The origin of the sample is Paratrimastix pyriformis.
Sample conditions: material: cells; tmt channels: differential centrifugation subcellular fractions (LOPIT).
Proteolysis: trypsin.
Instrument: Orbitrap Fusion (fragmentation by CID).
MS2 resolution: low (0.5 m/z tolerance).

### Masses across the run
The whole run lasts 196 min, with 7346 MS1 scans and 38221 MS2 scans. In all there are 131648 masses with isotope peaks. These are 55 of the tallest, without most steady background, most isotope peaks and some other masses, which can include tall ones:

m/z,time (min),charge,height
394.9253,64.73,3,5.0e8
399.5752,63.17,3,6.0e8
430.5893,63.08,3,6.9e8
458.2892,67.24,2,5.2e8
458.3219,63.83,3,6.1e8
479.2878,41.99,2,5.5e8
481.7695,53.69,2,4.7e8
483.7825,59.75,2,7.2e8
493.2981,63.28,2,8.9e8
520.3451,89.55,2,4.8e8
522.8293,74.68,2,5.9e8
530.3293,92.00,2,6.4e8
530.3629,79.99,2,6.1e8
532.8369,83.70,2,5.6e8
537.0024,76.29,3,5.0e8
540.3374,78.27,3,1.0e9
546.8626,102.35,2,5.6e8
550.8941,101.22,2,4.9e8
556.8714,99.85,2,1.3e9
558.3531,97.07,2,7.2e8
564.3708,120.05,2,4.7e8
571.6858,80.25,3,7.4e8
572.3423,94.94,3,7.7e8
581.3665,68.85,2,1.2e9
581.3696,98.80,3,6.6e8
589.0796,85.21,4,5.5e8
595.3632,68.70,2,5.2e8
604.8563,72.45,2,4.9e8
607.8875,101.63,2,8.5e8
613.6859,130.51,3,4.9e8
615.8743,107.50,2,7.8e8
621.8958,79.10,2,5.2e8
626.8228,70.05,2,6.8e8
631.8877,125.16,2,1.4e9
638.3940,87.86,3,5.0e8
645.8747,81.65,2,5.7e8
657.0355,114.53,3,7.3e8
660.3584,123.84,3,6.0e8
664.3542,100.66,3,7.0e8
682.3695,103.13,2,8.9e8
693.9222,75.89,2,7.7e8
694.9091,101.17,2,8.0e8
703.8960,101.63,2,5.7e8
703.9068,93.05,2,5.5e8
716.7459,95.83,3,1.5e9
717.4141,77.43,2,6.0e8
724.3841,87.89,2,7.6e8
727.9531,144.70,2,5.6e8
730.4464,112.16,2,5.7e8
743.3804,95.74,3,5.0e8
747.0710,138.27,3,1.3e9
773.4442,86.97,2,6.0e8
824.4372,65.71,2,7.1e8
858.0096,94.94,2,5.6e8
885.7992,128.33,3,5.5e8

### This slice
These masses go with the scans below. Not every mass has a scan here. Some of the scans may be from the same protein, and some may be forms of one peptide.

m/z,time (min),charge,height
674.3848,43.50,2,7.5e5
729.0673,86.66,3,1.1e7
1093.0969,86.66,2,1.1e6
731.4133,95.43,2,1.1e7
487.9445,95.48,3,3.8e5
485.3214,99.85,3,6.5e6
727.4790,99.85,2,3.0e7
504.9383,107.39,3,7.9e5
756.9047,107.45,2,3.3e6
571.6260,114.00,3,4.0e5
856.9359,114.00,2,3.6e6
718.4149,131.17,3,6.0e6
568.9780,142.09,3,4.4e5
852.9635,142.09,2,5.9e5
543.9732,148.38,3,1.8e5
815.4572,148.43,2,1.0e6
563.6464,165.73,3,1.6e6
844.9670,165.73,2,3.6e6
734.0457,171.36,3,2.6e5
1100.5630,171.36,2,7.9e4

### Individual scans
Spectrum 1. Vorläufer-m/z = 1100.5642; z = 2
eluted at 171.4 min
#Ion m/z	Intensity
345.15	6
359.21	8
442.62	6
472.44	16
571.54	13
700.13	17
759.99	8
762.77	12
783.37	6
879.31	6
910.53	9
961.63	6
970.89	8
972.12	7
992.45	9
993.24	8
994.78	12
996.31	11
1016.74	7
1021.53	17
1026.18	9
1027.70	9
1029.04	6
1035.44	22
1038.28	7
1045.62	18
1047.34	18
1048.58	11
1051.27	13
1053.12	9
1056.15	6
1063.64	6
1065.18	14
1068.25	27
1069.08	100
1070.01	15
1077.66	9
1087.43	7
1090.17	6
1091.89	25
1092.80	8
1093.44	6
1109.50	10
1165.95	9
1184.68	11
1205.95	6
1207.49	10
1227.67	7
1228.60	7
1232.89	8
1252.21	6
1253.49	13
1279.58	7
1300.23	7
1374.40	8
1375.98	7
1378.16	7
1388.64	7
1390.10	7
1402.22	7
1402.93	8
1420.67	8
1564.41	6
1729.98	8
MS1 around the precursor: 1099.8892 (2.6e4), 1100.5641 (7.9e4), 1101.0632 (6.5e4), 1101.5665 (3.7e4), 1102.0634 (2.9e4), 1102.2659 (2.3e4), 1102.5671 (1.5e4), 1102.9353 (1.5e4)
What it could be:
1. (tmt)-EVLEM(ox)FDPLFFDISPR, probability 90%
Fragment assignments: y3 or b1 359.21, y4 472.44, b3 571.54, y8 or b6 994.78, b7 1109.50

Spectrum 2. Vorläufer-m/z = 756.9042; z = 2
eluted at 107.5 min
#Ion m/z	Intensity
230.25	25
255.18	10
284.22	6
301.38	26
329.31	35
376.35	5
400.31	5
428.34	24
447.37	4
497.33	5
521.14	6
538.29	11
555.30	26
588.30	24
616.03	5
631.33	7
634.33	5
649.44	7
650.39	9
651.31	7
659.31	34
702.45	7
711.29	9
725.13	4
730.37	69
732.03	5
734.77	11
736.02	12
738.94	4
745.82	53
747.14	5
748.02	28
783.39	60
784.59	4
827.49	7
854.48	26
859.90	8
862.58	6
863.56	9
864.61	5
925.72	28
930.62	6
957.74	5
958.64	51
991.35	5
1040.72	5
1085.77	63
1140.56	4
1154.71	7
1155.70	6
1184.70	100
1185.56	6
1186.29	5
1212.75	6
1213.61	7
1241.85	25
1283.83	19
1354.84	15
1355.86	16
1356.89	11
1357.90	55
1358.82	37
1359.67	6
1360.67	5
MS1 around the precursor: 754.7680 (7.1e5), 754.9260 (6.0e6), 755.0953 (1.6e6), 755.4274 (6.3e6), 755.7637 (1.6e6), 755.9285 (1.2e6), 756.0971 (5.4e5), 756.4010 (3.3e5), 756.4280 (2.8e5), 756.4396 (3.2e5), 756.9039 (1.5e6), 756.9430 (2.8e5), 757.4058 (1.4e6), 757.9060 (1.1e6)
What it could be:
1. (tmt)-VVC(cam)AAPMPWPR, probability 99%
Fragment assignments: y2-NH3 255.18, a1 301.38, b1 329.31, a2 400.31, b2 428.34, y4-NH3 538.29, y4 555.30, b3 588.30, a4 631.33, b4 659.31, a5 702.45, b5 730.37, p-H2O 2+ 748.02, y6 783.39, b6 827.49, y7 854.48, y8 925.72, a7 930.62, b7 958.64, y9 1085.77, y10 1184.70, y10 M+1 1185.56, a9 1213.61, b9 1241.85

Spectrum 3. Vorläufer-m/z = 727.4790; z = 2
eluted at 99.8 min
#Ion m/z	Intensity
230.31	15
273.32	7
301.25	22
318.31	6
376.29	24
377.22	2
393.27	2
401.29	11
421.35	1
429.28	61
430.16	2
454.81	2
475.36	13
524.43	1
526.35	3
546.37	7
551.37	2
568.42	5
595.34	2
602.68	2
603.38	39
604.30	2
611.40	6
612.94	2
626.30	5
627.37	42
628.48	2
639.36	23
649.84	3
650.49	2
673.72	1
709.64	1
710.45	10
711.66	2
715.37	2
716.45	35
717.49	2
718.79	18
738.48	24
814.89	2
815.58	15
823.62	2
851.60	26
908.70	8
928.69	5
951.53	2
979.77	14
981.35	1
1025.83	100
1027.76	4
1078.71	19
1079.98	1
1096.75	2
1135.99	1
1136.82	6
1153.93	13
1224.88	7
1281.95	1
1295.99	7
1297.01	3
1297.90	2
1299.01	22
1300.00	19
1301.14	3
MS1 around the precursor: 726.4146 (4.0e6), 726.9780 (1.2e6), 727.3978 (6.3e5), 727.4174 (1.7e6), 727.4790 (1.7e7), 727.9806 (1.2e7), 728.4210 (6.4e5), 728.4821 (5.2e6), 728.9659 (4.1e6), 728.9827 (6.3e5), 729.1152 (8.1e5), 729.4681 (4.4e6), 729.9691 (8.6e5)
What it could be:
1. (tmt)-AQPLVLGAVK(tmt), probability 99%
Fragment assignments: a1 273.32, b1 301.25, y1 376.29, y1 M+1 377.22, a2 401.29, b2 429.28, b2 M+1 430.16, y2 475.36, b3 526.35, y3 546.37, y4 603.38, y4 M+1 604.30, a4 611.40, b4 639.36, a5 710.45, y5 716.45, y5 M+1 717.49, p-H2O 2+ 718.79, b5 738.48, y6 815.58, b6 851.60, b7 908.70, y7 928.69, b8 979.77, y8 1025.83, b9 1078.71, y9-NH3 1136.82, y9 1153.93

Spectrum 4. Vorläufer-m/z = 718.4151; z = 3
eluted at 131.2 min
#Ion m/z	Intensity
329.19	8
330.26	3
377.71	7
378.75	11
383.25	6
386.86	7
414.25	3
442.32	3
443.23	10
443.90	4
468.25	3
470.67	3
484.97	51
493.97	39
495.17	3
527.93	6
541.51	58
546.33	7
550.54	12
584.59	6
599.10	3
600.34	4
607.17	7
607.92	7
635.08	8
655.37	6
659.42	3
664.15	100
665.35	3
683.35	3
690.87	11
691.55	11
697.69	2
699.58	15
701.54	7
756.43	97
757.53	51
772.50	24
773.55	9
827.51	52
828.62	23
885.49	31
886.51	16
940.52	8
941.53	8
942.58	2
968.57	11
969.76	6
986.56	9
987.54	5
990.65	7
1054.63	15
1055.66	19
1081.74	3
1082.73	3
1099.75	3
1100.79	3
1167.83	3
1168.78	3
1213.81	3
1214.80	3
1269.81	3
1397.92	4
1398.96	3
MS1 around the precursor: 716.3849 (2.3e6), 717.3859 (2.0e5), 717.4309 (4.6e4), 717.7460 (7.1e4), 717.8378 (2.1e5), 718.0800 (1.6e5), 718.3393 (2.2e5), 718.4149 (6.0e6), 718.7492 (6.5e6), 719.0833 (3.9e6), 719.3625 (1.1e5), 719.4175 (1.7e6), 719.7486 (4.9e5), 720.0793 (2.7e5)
What it could be:
1. (tmt)-AAIDTAITLNLAPLYAHR, probability 99%
Fragment assignments: y6 2+ 378.75, y3 383.25, y7 2+ 414.25, b7 2+ 443.23, y13 3+ 484.97, b8 2+ 493.97, y9 2+ 527.93, b9-H2O 2+ 541.51, y4 546.33, b9 2+ 550.54, b4 600.34, y11 2+ 635.08, y5 659.42, b11 2+ 664.15, b5-H2O 683.35, y12 2+ 691.55, b12 2+ 699.58, b5 701.54, y6 756.43, y6 M+1 757.53, b6 772.50, b6 M+1 773.55, y7 827.51, y7 M+1 828.62, b7 885.49, b7 M+1 886.51, y8 940.52, b8-H2O 968.57, b8-H2O M+1 969.76, b8 986.56, b8 M+1 987.54, y9 1054.63, b9-H2O 1081.74, b9 1099.75, b10 1213.81, b10 M+1 1214.80, b12 1397.92, b12 M+1 1398.96

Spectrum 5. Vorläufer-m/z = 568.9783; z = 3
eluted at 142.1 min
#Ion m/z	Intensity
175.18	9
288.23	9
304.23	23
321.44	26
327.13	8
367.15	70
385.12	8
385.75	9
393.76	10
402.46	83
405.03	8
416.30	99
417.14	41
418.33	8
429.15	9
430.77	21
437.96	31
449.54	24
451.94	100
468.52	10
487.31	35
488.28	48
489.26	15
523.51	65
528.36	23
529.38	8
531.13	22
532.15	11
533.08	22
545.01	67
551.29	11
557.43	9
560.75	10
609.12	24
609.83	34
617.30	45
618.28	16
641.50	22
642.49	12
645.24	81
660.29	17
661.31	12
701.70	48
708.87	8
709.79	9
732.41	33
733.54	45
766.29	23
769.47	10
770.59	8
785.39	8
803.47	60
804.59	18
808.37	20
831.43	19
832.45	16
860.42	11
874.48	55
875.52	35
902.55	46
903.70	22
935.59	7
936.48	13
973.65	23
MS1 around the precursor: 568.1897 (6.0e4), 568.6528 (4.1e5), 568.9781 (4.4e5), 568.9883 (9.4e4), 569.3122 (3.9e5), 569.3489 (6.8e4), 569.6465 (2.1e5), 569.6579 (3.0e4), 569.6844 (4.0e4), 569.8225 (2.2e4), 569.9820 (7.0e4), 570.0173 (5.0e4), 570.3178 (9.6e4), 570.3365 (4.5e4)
What it could be:
1. (tmt)-ILM(ox)EVAWEALER, probability 99%
Fragment assignments: y1 175.18, y2 304.23, y6 2+ 402.46, y7 2+ 437.96, b6 2+ 451.94, y8 2+ 487.31, y4 488.28, y4 M+1 489.26, b7 2+ 545.01, y5 617.30, y5 M+1 618.28, b9 2+ 645.24, b10 2+ 701.70, b4 732.41, y6-H2O 785.39, y6 803.47, y6 M+1 804.59, b5 831.43, y7 874.48, y7 M+1 875.52, b6 902.55, b6 M+1 903.70, y8 973.65

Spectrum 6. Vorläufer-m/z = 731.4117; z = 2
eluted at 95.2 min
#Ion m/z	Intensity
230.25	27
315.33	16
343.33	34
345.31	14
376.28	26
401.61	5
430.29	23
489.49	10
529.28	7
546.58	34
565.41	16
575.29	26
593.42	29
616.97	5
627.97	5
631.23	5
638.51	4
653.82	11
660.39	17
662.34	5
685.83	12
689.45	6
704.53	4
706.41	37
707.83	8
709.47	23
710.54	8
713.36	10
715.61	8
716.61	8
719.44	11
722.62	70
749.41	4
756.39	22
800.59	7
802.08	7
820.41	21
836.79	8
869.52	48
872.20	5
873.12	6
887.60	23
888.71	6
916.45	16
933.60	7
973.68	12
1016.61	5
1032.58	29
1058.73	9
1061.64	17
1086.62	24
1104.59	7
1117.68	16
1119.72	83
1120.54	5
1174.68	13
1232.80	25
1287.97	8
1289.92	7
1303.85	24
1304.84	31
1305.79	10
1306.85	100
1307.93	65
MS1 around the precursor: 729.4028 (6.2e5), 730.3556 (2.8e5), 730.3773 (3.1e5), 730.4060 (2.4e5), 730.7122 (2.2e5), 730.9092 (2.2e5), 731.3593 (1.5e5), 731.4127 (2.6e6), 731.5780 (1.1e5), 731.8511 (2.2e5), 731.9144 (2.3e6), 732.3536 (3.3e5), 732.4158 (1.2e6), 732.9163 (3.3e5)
What it could be:
1. (tmt)-LSYYC(cam)GLK(tmt), probability 99%
Fragment assignments: a1 315.33, b1 343.33, y1 376.28, b2 430.29, y2 489.49, y3 546.58, a3 565.41, b3-H2O 575.29, b3 593.42, y4-NH3 689.45, y4 706.41, p-H2O 2+ 722.62, b4 756.39, y5 869.52, b5 916.45, y6 1032.58, b7 1086.62, y7 1119.72, y7 M+1 1120.54

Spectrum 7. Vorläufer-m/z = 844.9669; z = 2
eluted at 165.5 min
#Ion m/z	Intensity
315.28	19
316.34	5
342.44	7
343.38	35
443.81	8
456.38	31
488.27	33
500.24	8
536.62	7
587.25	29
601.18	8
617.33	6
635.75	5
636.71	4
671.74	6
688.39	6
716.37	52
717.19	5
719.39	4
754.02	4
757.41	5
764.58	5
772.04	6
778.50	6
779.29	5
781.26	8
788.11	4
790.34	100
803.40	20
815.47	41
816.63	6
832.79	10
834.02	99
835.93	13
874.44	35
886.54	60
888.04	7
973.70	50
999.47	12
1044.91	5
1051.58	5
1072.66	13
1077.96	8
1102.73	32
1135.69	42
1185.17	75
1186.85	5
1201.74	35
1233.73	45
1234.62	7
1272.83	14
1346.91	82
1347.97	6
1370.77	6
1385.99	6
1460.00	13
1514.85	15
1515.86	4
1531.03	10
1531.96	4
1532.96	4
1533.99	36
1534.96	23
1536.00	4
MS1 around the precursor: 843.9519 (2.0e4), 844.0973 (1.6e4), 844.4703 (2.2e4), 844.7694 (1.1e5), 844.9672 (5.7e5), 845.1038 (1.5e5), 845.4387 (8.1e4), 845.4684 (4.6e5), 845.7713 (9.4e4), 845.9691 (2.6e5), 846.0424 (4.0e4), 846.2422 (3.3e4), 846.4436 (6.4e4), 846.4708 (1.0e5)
Against scan 5, the neutral mass is about 15.99 Da lighter. Recurring here: that scan's y4, y5, y6, y7 and y8. Moved by the same mass: that scan's b4 to 716.37, b5 to 815.47, b6 to 886.54.
What it could be:
1. (tmt)-ILMEVAWEALER, probability 99%
Fragment assignments: a1 315.28, b1 343.38, b2 456.38, y4 488.27, b3 587.25, y5 617.33, a4 688.39, b4 716.37, b4 M+1 717.19, y6 803.40, b5 815.47, b5 M+1 816.63, p-H2O 2+ 835.93, y7 874.44, b6 886.54, y8 973.70, b7 1072.66, y9 1102.73, b8 1201.74, y10 1233.73, y10 M+1 1234.62, b9 1272.83, y11 1346.91, y11 M+1 1347.97, b10 1385.99, b11 1514.85, b11 M+1 1515.86

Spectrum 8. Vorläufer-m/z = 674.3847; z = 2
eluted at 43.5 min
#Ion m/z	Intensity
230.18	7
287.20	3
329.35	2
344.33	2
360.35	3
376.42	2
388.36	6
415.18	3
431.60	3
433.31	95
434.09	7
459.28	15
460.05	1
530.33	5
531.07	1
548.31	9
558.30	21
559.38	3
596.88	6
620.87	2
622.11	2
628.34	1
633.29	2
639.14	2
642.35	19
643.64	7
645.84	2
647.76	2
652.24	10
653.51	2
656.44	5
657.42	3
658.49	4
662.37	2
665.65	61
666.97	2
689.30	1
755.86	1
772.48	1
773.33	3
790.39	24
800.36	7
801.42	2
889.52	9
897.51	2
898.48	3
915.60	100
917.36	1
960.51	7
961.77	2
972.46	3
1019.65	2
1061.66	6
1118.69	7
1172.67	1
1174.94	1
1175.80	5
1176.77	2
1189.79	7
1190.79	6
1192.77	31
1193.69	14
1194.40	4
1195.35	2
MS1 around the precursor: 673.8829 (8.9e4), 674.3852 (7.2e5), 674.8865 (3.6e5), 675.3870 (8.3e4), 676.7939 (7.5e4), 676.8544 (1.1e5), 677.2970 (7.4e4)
What it could be:
1. (tmt)-GTAVNQDGK(tmt), probability 99%
Fragment assignments: b1 287.20, a2 360.35, y1 376.42, b2 388.36, y2 433.31, b3 459.28, y3 548.31, b4 558.30, b4 M+1 559.38, y4-H2O 658.49, p-H2O 2+ 665.65, y5-NH3 773.33, y5 790.39, b6 800.36, b6 M+1 801.42, y6 889.52, b7-NH3 898.48, b7 915.60, y7 960.51, b8 972.46, y8 1061.66

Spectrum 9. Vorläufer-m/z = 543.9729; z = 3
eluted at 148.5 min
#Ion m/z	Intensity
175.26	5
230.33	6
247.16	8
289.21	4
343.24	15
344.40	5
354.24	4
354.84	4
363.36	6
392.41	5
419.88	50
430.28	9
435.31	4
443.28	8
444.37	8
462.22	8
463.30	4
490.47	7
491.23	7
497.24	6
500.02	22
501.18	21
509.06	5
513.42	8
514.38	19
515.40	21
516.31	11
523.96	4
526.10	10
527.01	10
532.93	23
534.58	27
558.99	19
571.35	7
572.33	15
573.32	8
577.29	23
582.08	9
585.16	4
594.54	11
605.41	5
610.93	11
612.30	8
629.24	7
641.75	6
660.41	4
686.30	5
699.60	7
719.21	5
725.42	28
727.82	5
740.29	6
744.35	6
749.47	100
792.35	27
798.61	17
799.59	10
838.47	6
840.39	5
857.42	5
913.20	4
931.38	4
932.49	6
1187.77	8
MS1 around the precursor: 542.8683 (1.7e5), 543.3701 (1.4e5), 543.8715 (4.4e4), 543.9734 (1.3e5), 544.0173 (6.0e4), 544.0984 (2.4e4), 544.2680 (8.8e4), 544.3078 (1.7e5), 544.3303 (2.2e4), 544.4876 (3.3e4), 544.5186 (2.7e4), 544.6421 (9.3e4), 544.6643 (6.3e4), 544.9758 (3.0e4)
What it could be:
1. (tmt)-LPATLLYDAPNVN, probability 99%
Fragment assignments: b1 343.24, b6 2+ 419.88, y4 443.28, y5-NH3 497.24, y5 514.38, b8 2+ 558.99, b9 2+ 594.54, b4 612.30, y6 629.24, b5 725.42, b12 2+ 749.47, y7 792.35, b6 838.47, b9 1187.77

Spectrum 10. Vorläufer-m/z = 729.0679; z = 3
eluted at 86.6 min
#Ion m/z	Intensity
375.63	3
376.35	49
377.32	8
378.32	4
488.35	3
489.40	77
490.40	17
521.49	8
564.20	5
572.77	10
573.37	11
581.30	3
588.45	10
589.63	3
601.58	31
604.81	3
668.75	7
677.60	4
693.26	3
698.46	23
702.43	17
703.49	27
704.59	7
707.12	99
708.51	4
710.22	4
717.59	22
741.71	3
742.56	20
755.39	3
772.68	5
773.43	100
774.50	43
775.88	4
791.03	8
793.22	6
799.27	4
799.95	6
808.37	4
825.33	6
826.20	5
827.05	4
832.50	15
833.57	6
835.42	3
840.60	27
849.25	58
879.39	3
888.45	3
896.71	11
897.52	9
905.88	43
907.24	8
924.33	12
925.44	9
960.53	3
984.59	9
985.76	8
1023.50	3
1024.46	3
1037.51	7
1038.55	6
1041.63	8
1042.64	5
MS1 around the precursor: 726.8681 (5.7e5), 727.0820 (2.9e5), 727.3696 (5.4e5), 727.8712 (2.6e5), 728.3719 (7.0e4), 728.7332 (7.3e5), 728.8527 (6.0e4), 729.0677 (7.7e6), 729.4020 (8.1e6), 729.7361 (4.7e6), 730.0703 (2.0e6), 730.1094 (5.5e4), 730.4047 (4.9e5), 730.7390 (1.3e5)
What it could be:
1. (tmt)-SNGLTAPNGPSQEDVIK(tmt), probability 99%
Fragment assignments: y1 376.35, y1 M+1 377.32, b3 488.35, y2 489.40, y2 M+1 490.40, y8 2+ 572.77, y3 588.45, y3 M+1 589.63, y9 2+ 601.58, b5 702.43, y4 703.49, y4 M+1 704.59, y11 2+ 707.12, y12 2+ 742.56, b6 773.43, b6 M+1 774.50, y5 832.50, y5 M+1 833.57, b15 2+ or y14 2+ 849.25, b16-H2O 2+ 896.71, b16 2+ 905.88, y6 960.53, b8 984.59, b9 1041.63, b9 M+1 1042.64

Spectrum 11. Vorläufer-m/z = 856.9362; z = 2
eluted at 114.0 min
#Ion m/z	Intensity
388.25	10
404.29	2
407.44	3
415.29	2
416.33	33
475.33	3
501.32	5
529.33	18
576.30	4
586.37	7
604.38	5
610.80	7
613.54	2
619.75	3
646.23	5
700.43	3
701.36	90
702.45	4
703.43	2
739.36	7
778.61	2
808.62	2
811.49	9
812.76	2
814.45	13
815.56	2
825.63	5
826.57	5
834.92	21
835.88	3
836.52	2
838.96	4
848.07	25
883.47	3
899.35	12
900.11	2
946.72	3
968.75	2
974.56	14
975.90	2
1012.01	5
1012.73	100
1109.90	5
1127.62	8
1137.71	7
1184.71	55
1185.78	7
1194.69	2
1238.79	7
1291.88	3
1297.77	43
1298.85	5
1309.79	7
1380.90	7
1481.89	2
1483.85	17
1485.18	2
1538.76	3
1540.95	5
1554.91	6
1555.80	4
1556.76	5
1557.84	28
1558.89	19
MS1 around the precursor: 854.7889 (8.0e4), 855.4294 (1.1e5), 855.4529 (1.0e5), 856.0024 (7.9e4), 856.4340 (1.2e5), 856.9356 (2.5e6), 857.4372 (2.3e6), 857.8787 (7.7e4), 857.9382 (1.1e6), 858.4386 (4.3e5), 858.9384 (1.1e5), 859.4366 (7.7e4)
What it could be:
1. (tmt)-WIGDLC(cam)YTAATGR, probability 99%
Fragment assignments: a1 388.25, y4 404.29, b1 416.33, y5 475.33, a2 501.32, b2 529.33, y6 576.30, b3 586.37, b4 701.36, b4 M+1 702.45, y7 739.36, b5 814.45, b5 M+1 815.56, p-H2O 2+ 848.07, y8 899.35, b6 974.56, y9 1012.73, y10 1127.62, b7 1137.71, y11 1184.71, y11 M+1 1185.78, b8 1238.79, b9-H2O 1291.88, y12 1297.77, y12 M+1 1298.85, b9 1309.79, b10 1380.90, b11 1481.89, b12 1538.76

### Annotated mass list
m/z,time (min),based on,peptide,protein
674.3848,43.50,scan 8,(tmt)-GTAVNQDGK(tmt),Narbonolide/10-deoxymethynolide synthase PikA1 (A0ABQ8U9J5)
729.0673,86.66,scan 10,(tmt)-SNGLTAPNGPSQEDVIK(tmt),Narbonolide/10-deoxymethynolide synthase PikA1 (A0ABQ8U9J5)
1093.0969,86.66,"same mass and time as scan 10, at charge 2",(tmt)-SNGLTAPNGPSQEDVIK(tmt),Narbonolide/10-deoxymethynolide synthase PikA1 (A0ABQ8U9J5)
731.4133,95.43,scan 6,(tmt)-LSYYC(cam)GLK(tmt),Narbonolide/10-deoxymethynolide synthase PikA1 (A0ABQ8U9J5)
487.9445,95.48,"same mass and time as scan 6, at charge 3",(tmt)-LSYYC(cam)GLK(tmt),Narbonolide/10-deoxymethynolide synthase PikA1 (A0ABQ8U9J5)
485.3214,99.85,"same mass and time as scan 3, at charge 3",(tmt)-AQPLVLGAVK(tmt),Narbonolide/10-deoxymethynolide synthase PikA1 (A0ABQ8U9J5)
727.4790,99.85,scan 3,(tmt)-AQPLVLGAVK(tmt),Narbonolide/10-deoxymethynolide synthase PikA1 (A0ABQ8U9J5)
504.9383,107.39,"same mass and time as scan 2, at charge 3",(tmt)-VVC(cam)AAPMPWPR,Narbonolide/10-deoxymethynolide synthase PikA1 (A0ABQ8U9J5)
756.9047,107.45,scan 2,(tmt)-VVC(cam)AAPMPWPR,Narbonolide/10-deoxymethynolide synthase PikA1 (A0ABQ8U9J5)
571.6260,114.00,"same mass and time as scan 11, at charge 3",(tmt)-WIGDLC(cam)YTAATGR,Narbonolide/10-deoxymethynolide synthase PikA1 (A0ABQ8U9J5)
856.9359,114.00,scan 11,(tmt)-WIGDLC(cam)YTAATGR,Narbonolide/10-deoxymethynolide synthase PikA1 (A0ABQ8U9J5)
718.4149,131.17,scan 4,(tmt)-AAIDTAITLNLAPLYAHR,Narbonolide/10-deoxymethynolide synthase PikA1 (A0ABQ8U9J5)
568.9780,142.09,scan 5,(tmt)-ILM(ox)EVAWEALER,Narbonolide/10-deoxymethynolide synthase PikA1 (A0ABQ8U9J5)
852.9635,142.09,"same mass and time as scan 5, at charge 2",(tmt)-ILM(ox)EVAWEALER,Narbonolide/10-deoxymethynolide synthase PikA1 (A0ABQ8U9J5)
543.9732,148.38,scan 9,(tmt)-LPATLLYDAPNVN,Narbonolide/10-deoxymethynolide synthase PikA1 (A0ABQ8U9J5)
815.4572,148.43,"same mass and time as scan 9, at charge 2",(tmt)-LPATLLYDAPNVN,Narbonolide/10-deoxymethynolide synthase PikA1 (A0ABQ8U9J5)
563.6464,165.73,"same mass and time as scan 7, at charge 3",(tmt)-ILMEVAWEALER,Narbonolide/10-deoxymethynolide synthase PikA1 (A0ABQ8U9J5)
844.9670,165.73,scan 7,(tmt)-ILMEVAWEALER,Narbonolide/10-deoxymethynolide synthase PikA1 (A0ABQ8U9J5)
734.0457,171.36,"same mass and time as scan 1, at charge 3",(tmt)-EVLEM(ox)FDPLFFDISPR,Narbonolide/10-deoxymethynolide synthase PikA1 (A0ABQ8U9J5)
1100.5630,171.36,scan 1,(tmt)-EVLEM(ox)FDPLFFDISPR,Narbonolide/10-deoxymethynolide synthase PikA1 (A0ABQ8U9J5)

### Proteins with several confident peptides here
- Scans 1, 2, 3, 4, 5, 6, 7, 8, 9, 10 and 11: 10 peptides of Narbonolide/10-deoxymethynolide synthase PikA1 (PAPYR_8948, A0ABQ8U9J5). These scans cover residues 5108-5120, 5270-5285, 5296-5307, 5357-5364, 5465-5490, 5534-5543, 5592-5602, 5687-5699 and 6068-6085 of its 17079 residues.